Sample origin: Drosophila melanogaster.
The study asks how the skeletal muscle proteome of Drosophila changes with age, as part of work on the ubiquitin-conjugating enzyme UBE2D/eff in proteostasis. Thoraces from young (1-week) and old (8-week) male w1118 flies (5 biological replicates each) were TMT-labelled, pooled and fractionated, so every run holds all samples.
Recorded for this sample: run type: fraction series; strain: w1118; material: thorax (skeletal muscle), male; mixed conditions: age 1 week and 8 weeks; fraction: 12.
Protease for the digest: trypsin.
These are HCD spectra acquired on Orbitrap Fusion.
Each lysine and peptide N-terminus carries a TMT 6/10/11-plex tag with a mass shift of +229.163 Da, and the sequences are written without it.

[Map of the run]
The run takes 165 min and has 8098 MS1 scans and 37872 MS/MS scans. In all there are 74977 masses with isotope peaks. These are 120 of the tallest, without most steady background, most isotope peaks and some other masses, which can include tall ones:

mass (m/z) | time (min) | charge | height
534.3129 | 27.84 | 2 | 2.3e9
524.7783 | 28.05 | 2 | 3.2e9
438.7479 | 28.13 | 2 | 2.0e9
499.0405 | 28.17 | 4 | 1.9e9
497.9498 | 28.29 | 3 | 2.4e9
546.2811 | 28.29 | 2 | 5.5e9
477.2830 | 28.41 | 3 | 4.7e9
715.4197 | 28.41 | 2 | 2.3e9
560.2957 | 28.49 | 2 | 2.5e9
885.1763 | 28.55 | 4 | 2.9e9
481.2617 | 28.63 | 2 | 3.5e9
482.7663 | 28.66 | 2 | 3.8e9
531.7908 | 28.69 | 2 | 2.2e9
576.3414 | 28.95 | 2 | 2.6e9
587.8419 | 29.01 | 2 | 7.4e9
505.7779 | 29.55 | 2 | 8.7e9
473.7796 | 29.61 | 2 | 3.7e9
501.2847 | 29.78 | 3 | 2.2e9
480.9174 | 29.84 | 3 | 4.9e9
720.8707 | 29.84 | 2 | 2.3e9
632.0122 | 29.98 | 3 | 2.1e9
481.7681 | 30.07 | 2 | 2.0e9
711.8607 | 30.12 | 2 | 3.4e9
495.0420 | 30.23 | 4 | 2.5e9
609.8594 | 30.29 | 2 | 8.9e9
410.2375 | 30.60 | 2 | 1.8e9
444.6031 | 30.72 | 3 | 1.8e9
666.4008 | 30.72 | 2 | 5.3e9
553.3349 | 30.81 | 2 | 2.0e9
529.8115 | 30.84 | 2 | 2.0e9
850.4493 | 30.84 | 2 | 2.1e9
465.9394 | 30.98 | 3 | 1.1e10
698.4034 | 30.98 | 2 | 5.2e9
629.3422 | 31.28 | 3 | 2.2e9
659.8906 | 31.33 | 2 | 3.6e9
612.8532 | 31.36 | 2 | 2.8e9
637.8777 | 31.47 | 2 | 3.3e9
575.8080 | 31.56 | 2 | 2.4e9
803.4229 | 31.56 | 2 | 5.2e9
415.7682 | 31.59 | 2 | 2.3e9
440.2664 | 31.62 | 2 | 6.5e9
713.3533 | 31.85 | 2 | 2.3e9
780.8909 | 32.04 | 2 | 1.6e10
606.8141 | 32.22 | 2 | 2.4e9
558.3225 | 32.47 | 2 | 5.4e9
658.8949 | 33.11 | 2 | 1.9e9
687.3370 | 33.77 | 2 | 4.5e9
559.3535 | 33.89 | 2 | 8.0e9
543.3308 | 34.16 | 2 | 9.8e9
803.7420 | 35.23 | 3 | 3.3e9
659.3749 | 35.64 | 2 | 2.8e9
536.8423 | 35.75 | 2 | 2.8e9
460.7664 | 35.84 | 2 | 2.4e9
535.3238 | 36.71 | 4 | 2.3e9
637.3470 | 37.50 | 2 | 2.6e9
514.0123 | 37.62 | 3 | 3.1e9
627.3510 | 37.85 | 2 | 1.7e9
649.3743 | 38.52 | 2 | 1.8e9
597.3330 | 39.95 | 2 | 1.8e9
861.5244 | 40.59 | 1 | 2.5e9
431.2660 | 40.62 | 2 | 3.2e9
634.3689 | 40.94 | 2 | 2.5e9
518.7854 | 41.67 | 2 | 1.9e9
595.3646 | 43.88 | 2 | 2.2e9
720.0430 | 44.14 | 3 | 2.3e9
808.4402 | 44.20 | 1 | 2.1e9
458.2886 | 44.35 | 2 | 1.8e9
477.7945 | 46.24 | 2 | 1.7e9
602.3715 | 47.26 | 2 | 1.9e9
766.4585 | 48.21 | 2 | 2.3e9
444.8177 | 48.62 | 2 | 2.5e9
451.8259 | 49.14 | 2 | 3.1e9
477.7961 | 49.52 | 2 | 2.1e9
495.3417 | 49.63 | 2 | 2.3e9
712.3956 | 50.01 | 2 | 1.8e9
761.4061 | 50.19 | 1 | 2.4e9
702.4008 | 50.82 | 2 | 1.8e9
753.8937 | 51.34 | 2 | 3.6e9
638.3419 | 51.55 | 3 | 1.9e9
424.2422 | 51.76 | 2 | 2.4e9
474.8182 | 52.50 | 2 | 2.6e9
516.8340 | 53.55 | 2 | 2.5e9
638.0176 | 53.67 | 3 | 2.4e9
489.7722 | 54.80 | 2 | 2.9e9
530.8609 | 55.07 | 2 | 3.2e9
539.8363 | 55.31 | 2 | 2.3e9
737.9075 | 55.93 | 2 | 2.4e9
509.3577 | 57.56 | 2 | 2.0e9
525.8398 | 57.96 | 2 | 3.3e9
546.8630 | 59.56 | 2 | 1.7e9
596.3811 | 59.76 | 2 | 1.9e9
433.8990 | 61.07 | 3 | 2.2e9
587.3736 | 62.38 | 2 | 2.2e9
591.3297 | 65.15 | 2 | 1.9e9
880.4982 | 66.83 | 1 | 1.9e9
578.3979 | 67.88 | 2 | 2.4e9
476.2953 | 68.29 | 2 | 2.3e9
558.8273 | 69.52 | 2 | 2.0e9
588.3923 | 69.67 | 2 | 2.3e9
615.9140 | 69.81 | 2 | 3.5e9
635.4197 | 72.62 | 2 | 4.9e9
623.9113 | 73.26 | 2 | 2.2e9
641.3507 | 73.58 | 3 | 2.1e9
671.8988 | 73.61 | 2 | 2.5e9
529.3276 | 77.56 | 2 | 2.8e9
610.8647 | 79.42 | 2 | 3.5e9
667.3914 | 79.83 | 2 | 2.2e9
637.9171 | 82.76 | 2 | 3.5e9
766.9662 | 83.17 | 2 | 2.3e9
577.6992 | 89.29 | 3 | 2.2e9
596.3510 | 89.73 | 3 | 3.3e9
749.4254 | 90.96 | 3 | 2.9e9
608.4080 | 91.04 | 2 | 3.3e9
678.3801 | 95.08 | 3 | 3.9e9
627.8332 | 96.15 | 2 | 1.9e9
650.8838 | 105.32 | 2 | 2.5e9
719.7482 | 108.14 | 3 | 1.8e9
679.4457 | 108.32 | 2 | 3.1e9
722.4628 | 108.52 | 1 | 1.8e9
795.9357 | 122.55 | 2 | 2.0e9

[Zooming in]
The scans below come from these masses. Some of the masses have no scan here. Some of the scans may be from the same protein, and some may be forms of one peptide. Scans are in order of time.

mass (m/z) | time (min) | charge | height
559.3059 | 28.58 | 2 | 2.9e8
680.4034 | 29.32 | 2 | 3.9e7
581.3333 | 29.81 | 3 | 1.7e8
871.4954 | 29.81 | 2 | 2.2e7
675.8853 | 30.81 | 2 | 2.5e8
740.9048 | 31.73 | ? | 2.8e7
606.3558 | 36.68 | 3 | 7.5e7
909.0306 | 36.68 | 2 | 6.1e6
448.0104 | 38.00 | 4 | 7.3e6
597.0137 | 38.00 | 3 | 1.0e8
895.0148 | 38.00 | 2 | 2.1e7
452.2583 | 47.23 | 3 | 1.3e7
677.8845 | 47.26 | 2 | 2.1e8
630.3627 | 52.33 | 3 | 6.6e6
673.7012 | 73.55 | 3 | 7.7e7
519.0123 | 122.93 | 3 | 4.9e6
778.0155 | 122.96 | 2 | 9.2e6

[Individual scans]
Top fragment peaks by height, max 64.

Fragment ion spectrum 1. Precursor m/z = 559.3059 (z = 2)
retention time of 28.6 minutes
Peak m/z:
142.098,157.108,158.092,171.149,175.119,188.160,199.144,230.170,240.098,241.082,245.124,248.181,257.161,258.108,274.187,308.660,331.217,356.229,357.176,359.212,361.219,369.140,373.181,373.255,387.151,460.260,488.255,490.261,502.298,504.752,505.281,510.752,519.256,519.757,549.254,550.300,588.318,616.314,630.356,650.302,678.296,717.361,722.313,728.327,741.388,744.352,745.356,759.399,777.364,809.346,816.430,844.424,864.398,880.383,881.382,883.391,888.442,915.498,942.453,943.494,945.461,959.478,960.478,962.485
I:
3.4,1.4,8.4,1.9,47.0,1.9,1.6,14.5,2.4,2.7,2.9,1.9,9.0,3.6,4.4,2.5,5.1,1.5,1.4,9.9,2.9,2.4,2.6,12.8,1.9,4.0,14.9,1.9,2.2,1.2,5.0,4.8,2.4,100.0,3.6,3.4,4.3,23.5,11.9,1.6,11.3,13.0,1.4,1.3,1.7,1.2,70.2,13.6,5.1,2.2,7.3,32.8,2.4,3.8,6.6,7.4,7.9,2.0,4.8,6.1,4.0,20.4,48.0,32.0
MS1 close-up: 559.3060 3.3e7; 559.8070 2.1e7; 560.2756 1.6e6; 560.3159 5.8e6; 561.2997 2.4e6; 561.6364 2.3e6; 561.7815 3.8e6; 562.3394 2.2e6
Matches: {"EEQEVVR": "99%"}
From: Microtubule-associated protein futsch (futsch, Q9W596)
Labelled peaks:
y1-H2O: 157.11
y1-NH3: 158.09
int(VV-CO): 171.15
y1: 175.12
int(VV): 199.14
cleaved tag: 230.17
int(EQ-H2O): 240.10
y2-NH3: 257.16
int(EQ): 258.11
y2: 274.19
a1: 331.22
y3-NH3: 356.23
int(QEV): 357.18
b1: 359.21
int(EQE-H2O): 369.14
y3: 373.26
int(EQE): 387.15
a2: 460.26
b2: 488.26
y4: 502.30
precursor-H2O^2: 550.30
a3: 588.32
b3: 616.31
y5: 630.36
a4: 717.36
b4-NH3: 728.33
y6-H2O: 741.39
b4: 745.36
y6: 759.40
a5: 816.43
b5: 844.42
a6: 915.50
b6: 943.49

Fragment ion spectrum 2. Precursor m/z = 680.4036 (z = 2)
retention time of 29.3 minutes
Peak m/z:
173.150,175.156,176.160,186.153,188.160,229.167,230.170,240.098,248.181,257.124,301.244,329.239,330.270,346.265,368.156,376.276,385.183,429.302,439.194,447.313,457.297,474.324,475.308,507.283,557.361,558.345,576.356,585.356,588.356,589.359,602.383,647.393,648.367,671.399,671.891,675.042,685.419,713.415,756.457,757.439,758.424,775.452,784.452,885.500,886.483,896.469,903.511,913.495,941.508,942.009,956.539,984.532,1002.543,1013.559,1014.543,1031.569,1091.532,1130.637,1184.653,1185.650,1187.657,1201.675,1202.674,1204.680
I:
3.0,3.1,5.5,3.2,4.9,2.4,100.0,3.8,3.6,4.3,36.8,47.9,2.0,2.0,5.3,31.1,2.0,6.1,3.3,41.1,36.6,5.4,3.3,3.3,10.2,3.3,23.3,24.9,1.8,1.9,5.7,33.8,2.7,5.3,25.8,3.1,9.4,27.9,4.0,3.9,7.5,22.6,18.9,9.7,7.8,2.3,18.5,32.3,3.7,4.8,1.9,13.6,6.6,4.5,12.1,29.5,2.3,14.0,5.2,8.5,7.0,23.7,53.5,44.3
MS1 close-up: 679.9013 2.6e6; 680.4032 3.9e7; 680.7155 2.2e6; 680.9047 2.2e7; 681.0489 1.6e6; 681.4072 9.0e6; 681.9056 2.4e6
Matches: {"VQQQAEAK": "99%"}
From: Microtubule-associated protein futsch (futsch, Q9W596)
Labelled peaks:
cleaved tag: 230.17
int(QQ): 257.12
a1: 301.24
b1: 329.24
y1: 376.28
int(QQQ): 385.18
a2: 429.30
y2: 447.31
b2: 457.30
y7-H2O^2: 507.28
a3: 557.36
y3-H2O: 558.35
y3: 576.36
b3: 585.36
y4: 647.39
precursor-H2O^2: 671.40
precursor-NH3^2: 671.89
a4: 685.42
b4: 713.42
a5: 756.46
y5-H2O: 757.44
y5-NH3: 758.42
y5: 775.45
b5: 784.45
y6-H2O: 885.50
y6-NH3: 886.48
b6-NH3: 896.47
y6: 903.51
b6: 913.50
a7: 956.54
b7: 984.53
y7-H2O: 1013.56
y7-NH3: 1014.54
y7: 1031.57

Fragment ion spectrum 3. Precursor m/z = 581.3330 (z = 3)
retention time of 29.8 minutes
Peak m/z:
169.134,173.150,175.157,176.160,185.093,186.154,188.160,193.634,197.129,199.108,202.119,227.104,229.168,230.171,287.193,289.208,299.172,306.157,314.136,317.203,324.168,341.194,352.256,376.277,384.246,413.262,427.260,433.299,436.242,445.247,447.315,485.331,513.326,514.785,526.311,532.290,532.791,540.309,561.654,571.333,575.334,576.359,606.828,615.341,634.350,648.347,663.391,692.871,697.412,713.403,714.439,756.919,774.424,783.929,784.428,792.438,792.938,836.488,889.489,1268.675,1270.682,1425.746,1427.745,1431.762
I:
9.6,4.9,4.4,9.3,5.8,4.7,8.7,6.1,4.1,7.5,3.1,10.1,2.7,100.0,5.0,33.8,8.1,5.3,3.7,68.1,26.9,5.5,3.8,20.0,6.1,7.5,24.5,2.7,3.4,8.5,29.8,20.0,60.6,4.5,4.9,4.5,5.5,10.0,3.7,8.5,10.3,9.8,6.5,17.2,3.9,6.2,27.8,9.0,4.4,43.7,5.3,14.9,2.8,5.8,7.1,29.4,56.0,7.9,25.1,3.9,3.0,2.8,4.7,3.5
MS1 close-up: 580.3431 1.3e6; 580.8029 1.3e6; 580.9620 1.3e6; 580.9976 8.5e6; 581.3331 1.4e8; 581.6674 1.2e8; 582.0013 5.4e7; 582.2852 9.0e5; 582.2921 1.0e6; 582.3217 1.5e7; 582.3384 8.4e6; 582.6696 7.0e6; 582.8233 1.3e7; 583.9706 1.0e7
Matches: {"SPVPSRPESEAK": "99%"}
From: Microtubule-associated protein futsch (futsch, Q9W596)
Labelled peaks:
int(PV-CO): 169.13
int(PS): 185.09
int(PV): 197.13
int(PE-CO): 199.11
int(PE): 227.10
cleaved tag: 230.17
a1: 289.21
int(PES): 314.14
b1: 317.20
int(PSR): 341.19
y1: 376.28
b6^2: 427.26
y6-H2O^2: 436.24
y6^2: 445.25
y2: 447.32
a3: 485.33
b3: 513.33
y7-NH3^2: 514.79
b8^2: 540.31
precursor-H2O^3: 575.33
y3: 576.36
y9-NH3^2: 606.83
y9^2: 615.34
b10^2: 648.35
y4: 663.39
b5: 697.41
y11^2: 713.40
y5-H2O: 774.42
y5: 792.44
b6-NH3: 836.49
y6: 889.49

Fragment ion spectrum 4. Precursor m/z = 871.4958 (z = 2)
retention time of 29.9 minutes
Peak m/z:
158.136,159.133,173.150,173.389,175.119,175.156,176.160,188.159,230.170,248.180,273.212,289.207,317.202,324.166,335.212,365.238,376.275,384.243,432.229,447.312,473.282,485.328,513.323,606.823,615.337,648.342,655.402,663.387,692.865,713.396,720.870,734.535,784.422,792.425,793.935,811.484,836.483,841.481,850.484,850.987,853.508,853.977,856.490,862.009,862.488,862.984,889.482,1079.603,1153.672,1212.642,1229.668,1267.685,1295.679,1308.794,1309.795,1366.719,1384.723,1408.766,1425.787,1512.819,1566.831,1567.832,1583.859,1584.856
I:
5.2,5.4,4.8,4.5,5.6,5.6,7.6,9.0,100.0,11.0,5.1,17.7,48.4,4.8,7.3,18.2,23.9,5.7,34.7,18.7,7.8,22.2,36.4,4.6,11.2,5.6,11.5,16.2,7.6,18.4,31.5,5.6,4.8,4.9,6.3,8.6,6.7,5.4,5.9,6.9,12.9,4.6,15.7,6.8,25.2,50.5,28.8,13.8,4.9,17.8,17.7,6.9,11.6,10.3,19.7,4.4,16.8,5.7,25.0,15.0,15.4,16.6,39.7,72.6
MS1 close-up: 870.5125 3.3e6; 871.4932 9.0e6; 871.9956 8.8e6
The same neutral mass as scan 3, at another charge and at about the same time. The peaks in common include scan 3's b10^2, y1, y2, y4, y5, y6, y9^2 and y11^2.
Matches: {"SPVPSRPESEAK": "99%"}
From: Microtubule-associated protein futsch (futsch, Q9W596)
Labelled peaks:
cleaved tag: 230.17
a1: 289.21
b1: 317.20
y1: 376.28
y2: 447.31
a3: 485.33
b3: 513.32
y9-NH3^2: 606.82
y9^2: 615.34
b10^2: 648.34
y4: 663.39
y11^2: 713.40
y5: 792.43
b6-NH3: 836.48
b6: 853.51
precursor-H2O^2: 862.49
precursor-NH3^2: 862.98
y6: 889.48
b8: 1079.60
y9-NH3: 1212.64
y9: 1229.67
a10: 1267.69
b10: 1295.68
b11: 1366.72
y11-NH3: 1408.77
y11: 1425.79

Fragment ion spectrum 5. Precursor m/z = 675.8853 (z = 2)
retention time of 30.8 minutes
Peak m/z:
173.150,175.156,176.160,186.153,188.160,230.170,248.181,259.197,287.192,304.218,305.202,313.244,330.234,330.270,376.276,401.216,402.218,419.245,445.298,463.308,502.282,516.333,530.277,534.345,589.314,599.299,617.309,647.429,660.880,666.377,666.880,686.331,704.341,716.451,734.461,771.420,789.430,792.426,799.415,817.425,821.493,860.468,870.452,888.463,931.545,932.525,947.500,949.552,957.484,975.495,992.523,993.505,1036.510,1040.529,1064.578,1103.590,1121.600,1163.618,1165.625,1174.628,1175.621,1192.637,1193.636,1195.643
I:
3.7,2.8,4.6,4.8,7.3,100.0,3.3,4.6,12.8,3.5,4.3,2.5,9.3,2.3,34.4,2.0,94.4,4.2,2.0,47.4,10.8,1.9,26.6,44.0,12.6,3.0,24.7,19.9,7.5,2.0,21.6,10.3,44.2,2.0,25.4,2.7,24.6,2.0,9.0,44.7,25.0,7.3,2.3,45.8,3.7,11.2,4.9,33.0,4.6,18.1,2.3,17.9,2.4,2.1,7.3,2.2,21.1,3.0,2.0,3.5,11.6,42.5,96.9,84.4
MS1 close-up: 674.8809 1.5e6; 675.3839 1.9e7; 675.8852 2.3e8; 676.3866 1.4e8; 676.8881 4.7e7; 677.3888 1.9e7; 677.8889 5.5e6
Matches: {"GDQSSLASK": "99%"}
From: Microtubule-associated protein futsch (futsch, Q9W596)
Labelled peaks:
cleaved tag: 230.17
a1: 259.20
b1: 287.19
y1: 376.28
b2: 402.22
y2-H2O: 445.30
y2: 463.31
a3: 502.28
y3-H2O: 516.33
b3: 530.28
y3: 534.35
a4: 589.31
b4-H2O: 599.30
b4: 617.31
y4: 647.43
precursor-H2O^2: 666.88
b5-H2O: 686.33
b5: 704.34
y5-H2O: 716.45
y5: 734.46
a6: 789.43
b6-H2O: 799.42
b6: 817.43
y6: 821.49
a7: 860.47
b7-H2O: 870.45
b7: 888.46
y7-H2O: 931.55
y7-NH3: 932.53
a8: 947.50
y7: 949.55
b8-H2O: 957.48
b8: 975.50
y8: 1064.58

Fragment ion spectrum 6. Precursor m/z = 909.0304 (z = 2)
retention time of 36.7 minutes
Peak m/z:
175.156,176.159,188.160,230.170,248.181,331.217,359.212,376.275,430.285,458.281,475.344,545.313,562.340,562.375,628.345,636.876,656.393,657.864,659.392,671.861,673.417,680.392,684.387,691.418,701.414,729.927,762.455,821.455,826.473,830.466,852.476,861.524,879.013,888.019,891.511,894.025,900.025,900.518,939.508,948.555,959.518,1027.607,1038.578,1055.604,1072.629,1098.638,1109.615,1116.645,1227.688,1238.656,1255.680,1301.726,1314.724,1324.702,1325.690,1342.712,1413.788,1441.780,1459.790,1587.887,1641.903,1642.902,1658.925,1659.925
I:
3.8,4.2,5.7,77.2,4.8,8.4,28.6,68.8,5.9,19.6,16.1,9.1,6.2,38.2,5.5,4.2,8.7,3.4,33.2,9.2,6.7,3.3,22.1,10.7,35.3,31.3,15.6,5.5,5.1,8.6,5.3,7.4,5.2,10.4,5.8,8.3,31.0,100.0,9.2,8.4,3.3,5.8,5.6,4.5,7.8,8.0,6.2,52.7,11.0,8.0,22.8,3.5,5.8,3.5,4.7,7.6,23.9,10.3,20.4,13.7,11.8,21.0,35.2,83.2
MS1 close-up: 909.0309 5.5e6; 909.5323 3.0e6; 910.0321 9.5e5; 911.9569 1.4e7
Matches: {"EVSRPASVAESVK": "99%"}
From: Microtubule-associated protein futsch (futsch, Q9W596)
Labelled peaks:
cleaved tag: 230.17
a1: 331.22
b1: 359.21
y1: 376.28
a2: 430.29
b2: 458.28
y2: 475.34
b3: 545.31
y3: 562.38
b10^2: 628.35
y10^2: 636.88
b11^2: 671.86
a4: 673.42
y11^2: 680.39
b4-NH3: 684.39
y4: 691.42
b4: 701.41
y12^2: 729.93
y5: 762.46
b6-NH3: 852.48
y6: 861.52
precursor-H2O^2: 900.03
precursor-NH3^2: 900.52
b7-NH3: 939.51
y7: 948.56
a8: 1027.61
b8-NH3: 1038.58
b8: 1055.60
y9-H2O: 1098.64
b9-NH3: 1109.62
y9: 1116.65
a10: 1227.69
b10-NH3: 1238.66
b10: 1255.68
a11: 1314.72
b11-H2O: 1324.70
b11-NH3: 1325.69
b11: 1342.71
a12: 1413.79
b12: 1441.78

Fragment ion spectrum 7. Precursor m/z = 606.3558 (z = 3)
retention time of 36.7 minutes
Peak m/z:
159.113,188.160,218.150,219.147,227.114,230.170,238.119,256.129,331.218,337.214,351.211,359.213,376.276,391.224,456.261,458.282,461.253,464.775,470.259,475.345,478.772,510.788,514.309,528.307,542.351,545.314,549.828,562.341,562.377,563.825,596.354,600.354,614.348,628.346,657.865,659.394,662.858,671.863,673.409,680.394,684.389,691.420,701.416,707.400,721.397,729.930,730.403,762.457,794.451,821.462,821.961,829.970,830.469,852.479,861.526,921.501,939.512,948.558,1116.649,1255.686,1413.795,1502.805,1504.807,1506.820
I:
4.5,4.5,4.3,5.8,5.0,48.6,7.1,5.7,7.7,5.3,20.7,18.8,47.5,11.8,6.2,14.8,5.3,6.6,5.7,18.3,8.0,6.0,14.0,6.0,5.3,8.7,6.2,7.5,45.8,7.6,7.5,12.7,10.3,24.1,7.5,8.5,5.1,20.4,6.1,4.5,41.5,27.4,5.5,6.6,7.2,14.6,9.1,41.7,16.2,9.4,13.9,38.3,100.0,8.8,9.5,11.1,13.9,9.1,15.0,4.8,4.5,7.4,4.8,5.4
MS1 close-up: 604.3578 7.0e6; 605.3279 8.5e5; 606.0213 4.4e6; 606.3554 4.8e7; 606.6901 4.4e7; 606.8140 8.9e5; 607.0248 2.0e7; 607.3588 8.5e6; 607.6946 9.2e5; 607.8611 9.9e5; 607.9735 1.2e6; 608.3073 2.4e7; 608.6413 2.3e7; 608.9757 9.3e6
Same neutral mass as scan 6, at another charge and at about the same time. The peaks in common include scan 6's y3, y4, y5, y6, y7, y9, y11^2 and y12^2.
Matches: {"EVSRPASVAESVK": "99%"}
From: Microtubule-associated protein futsch (futsch, Q9W596)
Labelled peaks:
cleaved tag: 230.17
int(PAS-H2O): 238.12
int(PAS): 256.13
a1: 331.22
b4^2: 351.21
b1: 359.21
y1: 376.28
b5-NH3^2: 391.22
b2: 458.28
b7-NH3^2: 470.26
y2: 475.35
b7^2: 478.77
b8^2: 528.31
b3: 545.31
y9-H2O^2: 549.83
y3: 562.38
b9^2: 563.83
precursor-H2O^3: 600.35
b10^2: 628.35
b11-H2O^2: 662.86
b11^2: 671.86
y4-H2O: 673.41
y11^2: 680.39
b4-NH3: 684.39
y4: 691.42
b4: 701.42
b12^2: 721.40
y12^2: 729.93
y5: 762.46
b6-NH3: 852.48
y6: 861.53
b7-NH3: 939.51
y7: 948.56
y9: 1116.65
b10: 1255.69

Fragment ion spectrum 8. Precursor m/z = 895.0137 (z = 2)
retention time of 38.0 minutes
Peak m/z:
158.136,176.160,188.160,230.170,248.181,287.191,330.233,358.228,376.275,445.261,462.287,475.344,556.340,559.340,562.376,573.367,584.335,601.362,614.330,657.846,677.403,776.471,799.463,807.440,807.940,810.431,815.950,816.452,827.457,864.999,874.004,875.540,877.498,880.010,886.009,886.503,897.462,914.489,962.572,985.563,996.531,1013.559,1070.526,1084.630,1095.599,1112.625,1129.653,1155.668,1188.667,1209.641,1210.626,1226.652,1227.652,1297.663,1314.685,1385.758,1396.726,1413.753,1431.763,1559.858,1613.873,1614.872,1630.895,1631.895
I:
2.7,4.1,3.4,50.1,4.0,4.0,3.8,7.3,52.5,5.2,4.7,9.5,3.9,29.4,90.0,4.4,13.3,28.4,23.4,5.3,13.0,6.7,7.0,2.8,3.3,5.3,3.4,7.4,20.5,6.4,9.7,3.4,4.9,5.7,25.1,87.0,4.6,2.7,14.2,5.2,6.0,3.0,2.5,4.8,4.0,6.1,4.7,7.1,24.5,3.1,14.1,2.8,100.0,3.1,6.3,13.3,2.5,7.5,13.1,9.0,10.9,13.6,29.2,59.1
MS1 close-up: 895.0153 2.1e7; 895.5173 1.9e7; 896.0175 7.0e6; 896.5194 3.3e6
Matches: {"GASRPESVVDSVK": "99%"}
From: Microtubule-associated protein futsch (futsch, Q9W596)
Labelled peaks:
cleaved tag: 230.17
b1: 287.19
a2: 330.23
b2: 358.23
y1: 376.28
b3: 445.26
y2: 475.34
y3: 562.38
a4: 573.37
b4-NH3: 584.34
b4: 601.36
b10^2: 614.33
b11^2: 657.85
y4: 677.40
y5: 776.47
a6: 799.46
b6-NH3: 810.43
b6: 827.46
y6: 875.54
precursor-H2O^2: 886.01
precursor-NH3^2: 886.50
b7-NH3: 897.46
b7: 914.49
y7: 962.57
a8: 985.56
b8-NH3: 996.53
b8: 1013.56
a9: 1084.63
b9-NH3: 1095.60
b9: 1112.63
y9: 1188.67
b10-H2O: 1209.64
b10-NH3: 1210.63
b10: 1227.65
b11-NH3: 1297.66
b11: 1314.69
a12: 1385.76
b12-NH3: 1396.73
b12: 1413.75

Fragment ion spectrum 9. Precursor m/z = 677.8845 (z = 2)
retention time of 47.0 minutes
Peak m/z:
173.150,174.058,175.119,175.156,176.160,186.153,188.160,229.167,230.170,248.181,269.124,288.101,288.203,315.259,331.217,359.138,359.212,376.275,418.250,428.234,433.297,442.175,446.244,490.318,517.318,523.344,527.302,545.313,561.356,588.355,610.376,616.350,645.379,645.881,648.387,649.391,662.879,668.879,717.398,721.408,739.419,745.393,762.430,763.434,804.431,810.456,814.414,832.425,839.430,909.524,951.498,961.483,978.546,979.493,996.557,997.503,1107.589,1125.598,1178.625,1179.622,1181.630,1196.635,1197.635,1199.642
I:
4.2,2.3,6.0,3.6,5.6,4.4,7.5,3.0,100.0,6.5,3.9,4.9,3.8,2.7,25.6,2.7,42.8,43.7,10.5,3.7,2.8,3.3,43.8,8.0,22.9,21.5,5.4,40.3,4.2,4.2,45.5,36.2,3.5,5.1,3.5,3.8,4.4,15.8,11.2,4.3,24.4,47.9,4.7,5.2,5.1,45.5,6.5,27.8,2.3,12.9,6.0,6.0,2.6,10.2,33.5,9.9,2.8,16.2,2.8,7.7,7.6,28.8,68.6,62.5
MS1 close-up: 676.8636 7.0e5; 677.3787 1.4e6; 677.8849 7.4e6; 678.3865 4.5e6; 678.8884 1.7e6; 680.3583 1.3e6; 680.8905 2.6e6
Matches: {"ESVAESFK": "99%"}
From: Microtubule-associated protein futsch (futsch, Q9W596)
Labelled peaks:
cleaved tag: 230.17
a1: 331.22
b1: 359.21
y1: 376.28
a2: 418.25
b2-H2O: 428.23
b2: 446.24
a3: 517.32
y2: 523.34
b3-H2O: 527.30
b3: 545.31
a4: 588.36
y3: 610.38
b4: 616.35
precursor-H2O^2: 668.88
a5: 717.40
y4-H2O: 721.41
y4: 739.42
b5: 745.39
a6: 804.43
y5: 810.46
b6-H2O: 814.41
b6: 832.43
y6: 909.52
a7: 951.50
b7-H2O: 961.48
y7-H2O: 978.55
b7: 979.49
y7: 996.56

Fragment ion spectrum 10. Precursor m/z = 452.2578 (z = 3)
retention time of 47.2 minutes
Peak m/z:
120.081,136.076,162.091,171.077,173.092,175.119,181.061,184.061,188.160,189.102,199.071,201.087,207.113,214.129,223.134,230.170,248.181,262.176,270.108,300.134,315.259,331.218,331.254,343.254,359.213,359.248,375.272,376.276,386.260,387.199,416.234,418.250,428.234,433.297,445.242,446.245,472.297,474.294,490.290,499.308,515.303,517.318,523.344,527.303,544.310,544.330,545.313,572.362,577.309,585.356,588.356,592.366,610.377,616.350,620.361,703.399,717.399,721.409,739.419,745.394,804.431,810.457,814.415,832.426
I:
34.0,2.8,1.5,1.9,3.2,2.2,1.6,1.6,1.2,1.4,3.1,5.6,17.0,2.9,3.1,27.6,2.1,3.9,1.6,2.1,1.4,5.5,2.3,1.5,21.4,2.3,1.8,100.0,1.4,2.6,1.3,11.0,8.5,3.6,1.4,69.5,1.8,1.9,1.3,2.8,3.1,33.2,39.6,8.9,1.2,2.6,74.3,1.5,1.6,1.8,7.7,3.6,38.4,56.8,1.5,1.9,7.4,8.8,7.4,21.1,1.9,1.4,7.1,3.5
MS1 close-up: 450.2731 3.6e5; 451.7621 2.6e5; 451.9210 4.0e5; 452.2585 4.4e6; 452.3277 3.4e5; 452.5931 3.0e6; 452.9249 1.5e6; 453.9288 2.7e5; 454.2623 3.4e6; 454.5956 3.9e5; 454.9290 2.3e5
The same neutral mass as scan 9, at another charge and at about the same time. Recurring here: scan 9's b4, b5, b6, y1, y2, y3, y4 and y5.
Matches: {"ESVAESFK": "99%"}
From: Microtubule-associated protein futsch (futsch, Q9W596)
Labelled peaks:
imm F: 120.08
int(AE-CO): 173.09
int(AE): 201.09
cleaved tag: 230.17
y2^2: 262.18
a1: 331.22
b1: 359.21
y1-NH3: 359.25
y1: 376.28
a2: 418.25
b2-H2O: 428.23
b2: 446.25
a3: 517.32
y2: 523.34
b3-H2O: 527.30
b3: 545.31
a4: 588.36
y3-H2O: 592.37
y3: 610.38
b4: 616.35
a5: 717.40
y4-H2O: 721.41
y4: 739.42
b5: 745.39
a6: 804.43
y5: 810.46
b6-H2O: 814.42
b6: 832.43

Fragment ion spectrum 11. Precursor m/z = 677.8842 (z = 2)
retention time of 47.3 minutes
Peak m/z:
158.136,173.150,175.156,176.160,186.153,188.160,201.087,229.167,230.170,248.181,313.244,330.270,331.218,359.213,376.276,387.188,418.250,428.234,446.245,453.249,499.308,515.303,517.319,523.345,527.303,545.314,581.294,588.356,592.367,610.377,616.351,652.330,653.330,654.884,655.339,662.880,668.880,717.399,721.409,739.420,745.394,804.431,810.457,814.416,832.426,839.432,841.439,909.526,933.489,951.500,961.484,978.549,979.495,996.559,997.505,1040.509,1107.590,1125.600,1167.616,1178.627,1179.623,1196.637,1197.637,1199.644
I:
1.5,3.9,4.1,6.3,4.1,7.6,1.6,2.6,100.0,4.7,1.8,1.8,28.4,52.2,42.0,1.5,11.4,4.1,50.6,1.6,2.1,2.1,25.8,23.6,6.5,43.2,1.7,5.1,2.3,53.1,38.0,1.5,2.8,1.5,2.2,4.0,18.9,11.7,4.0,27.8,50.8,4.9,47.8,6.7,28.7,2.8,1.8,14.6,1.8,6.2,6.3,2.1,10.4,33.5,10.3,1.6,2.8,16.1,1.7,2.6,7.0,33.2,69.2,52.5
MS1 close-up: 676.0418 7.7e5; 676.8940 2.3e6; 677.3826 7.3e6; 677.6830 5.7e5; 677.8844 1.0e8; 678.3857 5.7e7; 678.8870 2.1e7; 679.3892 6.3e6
Same precursor as scan 9 and at about the same time. Shared peaks include that scan's b7, y1, y2, y3, y4, y5, y6 and y7.
Matches: {"ESVAESFK": "99%"}
From: Microtubule-associated protein futsch (futsch, Q9W596)
Labelled peaks:
int(AE): 201.09
cleaved tag: 230.17
a1: 331.22
b1: 359.21
y1: 376.28
int(SVAE): 387.19
a2: 418.25
b2-H2O: 428.23
b2: 446.25
a3: 517.32
y2: 523.35
b3-H2O: 527.30
b3: 545.31
a4: 588.36
y3-H2O: 592.37
y3: 610.38
b4: 616.35
precursor-H2O^2: 668.88
a5: 717.40
y4-H2O: 721.41
y4: 739.42
b5: 745.39
a6: 804.43
y5: 810.46
b6-H2O: 814.42
b6: 832.43
y6: 909.53
a7: 951.50
b7-H2O: 961.48
y7-H2O: 978.55
b7: 979.50
y7: 996.56

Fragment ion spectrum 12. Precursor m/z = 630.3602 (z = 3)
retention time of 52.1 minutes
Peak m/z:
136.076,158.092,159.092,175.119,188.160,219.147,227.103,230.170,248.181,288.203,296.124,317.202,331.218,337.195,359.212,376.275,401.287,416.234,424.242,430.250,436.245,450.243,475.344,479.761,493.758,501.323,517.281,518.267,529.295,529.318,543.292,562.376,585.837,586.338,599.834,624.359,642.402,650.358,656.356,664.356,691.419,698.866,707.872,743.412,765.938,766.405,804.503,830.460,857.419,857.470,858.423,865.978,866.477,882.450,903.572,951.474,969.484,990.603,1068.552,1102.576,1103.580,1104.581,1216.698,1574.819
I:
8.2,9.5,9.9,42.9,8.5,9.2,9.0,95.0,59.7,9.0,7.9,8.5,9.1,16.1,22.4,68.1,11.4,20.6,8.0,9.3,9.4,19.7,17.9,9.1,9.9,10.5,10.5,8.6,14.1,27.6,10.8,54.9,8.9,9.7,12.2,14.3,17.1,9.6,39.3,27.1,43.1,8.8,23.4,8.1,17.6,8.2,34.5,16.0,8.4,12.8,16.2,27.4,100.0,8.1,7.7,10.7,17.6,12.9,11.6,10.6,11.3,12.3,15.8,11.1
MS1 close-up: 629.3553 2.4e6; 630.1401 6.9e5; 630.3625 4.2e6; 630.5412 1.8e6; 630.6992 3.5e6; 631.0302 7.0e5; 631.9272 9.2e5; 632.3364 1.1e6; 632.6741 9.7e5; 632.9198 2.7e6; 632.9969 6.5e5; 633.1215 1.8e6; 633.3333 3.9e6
Matches: {"EASRPESVLESVK": "99%"}
From: Microtubule-associated protein futsch (futsch, Q9W596)
Labelled peaks:
int(PE): 227.10
cleaved tag: 230.17
a1: 331.22
b4^2: 337.20
b1: 359.21
y1: 376.28
b2: 430.25
b6^2: 450.24
y2: 475.34
b7^2: 493.76
b3: 517.28
b8^2: 543.29
y3: 562.38
b9^2: 599.83
precursor-H2O^3: 624.36
b4-NH3: 656.36
b10^2: 664.36
y4: 691.42
b11-H2O^2: 698.87
b11^2: 707.87
y12^2: 765.94
y5: 804.50
b6-NH3: 882.45
y6: 903.57
b7-NH3: 969.48
y7: 990.60
b8-NH3: 1068.55
y9: 1216.70

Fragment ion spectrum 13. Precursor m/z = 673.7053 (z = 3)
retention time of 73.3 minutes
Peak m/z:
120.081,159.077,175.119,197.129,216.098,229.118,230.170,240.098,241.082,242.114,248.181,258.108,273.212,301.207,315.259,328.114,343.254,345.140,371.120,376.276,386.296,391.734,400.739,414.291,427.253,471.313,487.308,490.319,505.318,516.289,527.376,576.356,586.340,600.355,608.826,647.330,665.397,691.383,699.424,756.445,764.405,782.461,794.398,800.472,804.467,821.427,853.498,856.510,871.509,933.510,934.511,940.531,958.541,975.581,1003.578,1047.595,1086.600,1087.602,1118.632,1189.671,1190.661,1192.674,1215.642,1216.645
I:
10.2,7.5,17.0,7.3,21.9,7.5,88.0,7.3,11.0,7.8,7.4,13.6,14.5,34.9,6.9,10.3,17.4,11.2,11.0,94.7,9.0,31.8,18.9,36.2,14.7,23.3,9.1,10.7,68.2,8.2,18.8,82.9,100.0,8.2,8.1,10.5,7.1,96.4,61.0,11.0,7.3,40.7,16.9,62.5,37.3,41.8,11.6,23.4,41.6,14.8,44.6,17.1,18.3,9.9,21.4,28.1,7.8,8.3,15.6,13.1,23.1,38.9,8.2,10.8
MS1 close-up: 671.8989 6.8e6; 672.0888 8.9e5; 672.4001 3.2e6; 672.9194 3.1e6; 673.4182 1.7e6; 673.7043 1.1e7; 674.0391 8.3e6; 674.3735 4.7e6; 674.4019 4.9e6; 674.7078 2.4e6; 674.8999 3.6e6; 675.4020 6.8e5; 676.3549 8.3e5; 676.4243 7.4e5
Matches: {"LQDLTASQELDAEK": "99%"}
From: Microtubule-associated protein futsch (futsch, Q9W596)
Labelled peaks:
int(AS): 159.08
int(SQ): 216.10
int(DL): 229.12
cleaved tag: 230.17
int(QE-H2O): 240.10
int(QE): 258.11
a1: 315.26
b1: 343.25
int(SQE): 345.14
y1: 376.28
b2: 471.31
y2-H2O: 487.31
y2: 505.32
y3: 576.36
b3: 586.34
y4: 691.38
b4: 699.42
b5-H2O: 782.46
b5: 800.47
y5: 804.47
b6-H2O: 853.50
b6: 871.51
y6: 933.51
b7-H2O: 940.53
b7: 958.54
b8: 1086.60
b8 M+1: 1087.60
b9: 1215.64
b9 M+1: 1216.65

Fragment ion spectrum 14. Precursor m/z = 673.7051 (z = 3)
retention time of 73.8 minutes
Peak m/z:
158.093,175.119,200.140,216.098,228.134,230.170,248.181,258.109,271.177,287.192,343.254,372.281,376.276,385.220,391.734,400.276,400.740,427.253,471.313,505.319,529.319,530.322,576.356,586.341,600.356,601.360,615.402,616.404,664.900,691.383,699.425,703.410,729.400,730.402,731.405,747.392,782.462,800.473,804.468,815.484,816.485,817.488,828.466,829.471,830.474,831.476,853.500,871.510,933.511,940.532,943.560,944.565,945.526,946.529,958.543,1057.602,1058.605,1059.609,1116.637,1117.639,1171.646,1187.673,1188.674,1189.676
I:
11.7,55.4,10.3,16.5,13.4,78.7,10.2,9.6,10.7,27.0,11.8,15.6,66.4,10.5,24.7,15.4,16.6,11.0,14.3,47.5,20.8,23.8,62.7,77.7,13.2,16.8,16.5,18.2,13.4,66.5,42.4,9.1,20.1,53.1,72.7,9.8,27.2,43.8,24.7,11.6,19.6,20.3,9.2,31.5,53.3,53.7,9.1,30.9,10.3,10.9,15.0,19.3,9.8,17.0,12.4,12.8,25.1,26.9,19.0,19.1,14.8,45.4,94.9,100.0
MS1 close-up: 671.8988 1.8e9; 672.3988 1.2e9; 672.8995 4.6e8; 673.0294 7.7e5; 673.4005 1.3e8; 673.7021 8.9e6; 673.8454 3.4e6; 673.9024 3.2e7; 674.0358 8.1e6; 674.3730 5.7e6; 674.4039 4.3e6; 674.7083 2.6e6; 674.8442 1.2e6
Same precursor as scan 13. Recurring here: that scan's b6, b7, y1, y2, y3, y4, y5 and y6.
Matches: {"LQDLTASQELDAEK": "99%"}
From: Microtubule-associated protein futsch (futsch, Q9W596)
Labelled peaks:
cleaved tag: 230.17
b1: 343.25
y1: 376.28
b2: 471.31
y2: 505.32
y3: 576.36
b3: 586.34
y4: 691.38
b4: 699.43
b5-H2O: 782.46
b5: 800.47
y5: 804.47
b6-H2O: 853.50
b6: 871.51
y6: 933.51
b7-H2O: 940.53
b7: 958.54

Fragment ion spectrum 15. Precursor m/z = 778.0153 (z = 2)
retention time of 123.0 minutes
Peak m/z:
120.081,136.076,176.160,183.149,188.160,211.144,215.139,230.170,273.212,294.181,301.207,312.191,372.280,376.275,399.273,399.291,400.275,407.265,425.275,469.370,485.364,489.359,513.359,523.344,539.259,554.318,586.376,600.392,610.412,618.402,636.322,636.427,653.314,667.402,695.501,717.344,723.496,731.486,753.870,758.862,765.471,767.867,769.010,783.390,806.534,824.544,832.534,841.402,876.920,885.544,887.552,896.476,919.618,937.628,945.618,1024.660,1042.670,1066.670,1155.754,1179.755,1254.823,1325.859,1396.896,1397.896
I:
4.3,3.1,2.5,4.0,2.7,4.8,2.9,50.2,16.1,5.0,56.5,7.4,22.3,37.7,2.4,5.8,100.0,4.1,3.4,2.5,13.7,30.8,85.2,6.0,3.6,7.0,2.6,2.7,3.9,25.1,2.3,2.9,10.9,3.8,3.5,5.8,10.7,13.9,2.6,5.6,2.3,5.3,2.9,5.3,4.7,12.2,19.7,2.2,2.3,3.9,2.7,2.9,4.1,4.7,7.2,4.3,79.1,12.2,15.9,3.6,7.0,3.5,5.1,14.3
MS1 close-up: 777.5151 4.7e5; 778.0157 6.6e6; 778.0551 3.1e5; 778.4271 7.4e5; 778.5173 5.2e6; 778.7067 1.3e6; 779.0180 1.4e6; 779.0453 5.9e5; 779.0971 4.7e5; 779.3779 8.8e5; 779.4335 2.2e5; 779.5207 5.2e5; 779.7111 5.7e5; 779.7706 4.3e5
Matches: {"AVLPLTIELK": "99%"}
From: Microtubule-associated protein futsch (futsch, Q9W596)
Labelled peaks:
int(LP-CO): 183.15
int(LP): 211.14
int(LT): 215.14
cleaved tag: 230.17
a1: 273.21
int(PLT-H2O): 294.18
b1: 301.21
int(PLT): 312.19
a2: 372.28
y1: 376.28
b2: 400.28
int(LPLT): 425.28
a3: 485.36
y2: 489.36
b3: 513.36
int(PLTIE): 554.32
y3-H2O: 600.39
b4: 610.41
y3: 618.40
int(PLTIEL): 667.40
a5: 695.50
b5: 723.50
y4: 731.49
precursor-H2O^2: 769.01
b6-H2O: 806.53
b6: 824.54
y5: 832.53
b7-H2O: 919.62
b7: 937.63
y6: 945.62
y7-H2O: 1024.66
y7: 1042.67
b8: 1066.67
y8: 1155.75
b9: 1179.76
y9: 1254.82

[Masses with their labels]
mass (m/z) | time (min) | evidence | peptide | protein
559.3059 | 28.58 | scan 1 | EEQEVVR | futsch
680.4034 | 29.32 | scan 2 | VQQQAEAK | futsch
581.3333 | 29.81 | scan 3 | SPVPSRPESEAK | futsch
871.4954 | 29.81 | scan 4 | SPVPSRPESEAK | futsch
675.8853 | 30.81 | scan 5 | GDQSSLASK | futsch
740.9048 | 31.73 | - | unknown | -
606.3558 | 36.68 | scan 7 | EVSRPASVAESVK | futsch
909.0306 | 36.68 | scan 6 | EVSRPASVAESVK | futsch
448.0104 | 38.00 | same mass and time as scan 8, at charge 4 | GASRPESVVDSVK | futsch
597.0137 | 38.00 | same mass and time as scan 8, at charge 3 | GASRPESVVDSVK | futsch
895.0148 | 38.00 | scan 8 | GASRPESVVDSVK | futsch
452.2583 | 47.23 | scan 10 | ESVAESFK | futsch
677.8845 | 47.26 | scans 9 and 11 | ESVAESFK | futsch
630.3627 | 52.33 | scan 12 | EASRPESVLESVK | futsch
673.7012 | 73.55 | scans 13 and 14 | LQDLTASQELDAEK | futsch
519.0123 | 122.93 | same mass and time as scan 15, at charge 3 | AVLPLTIELK | futsch
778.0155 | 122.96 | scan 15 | AVLPLTIELK | futsch

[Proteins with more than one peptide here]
- Scans 1, 2, 3, 4, 5, 6, 7, 8, 9, 10, 11, 12, 13, 14 and 15: 10 peptides of Microtubule-associated protein futsch (futsch, Q9W596). These scans cover residues 870-877, 952-965, 974-980, 1540-1551, 1738-1750, 1763-1770, 2456-2468, 2818-2827, 3409-3421 and 4067-4075 of its 5495 residues.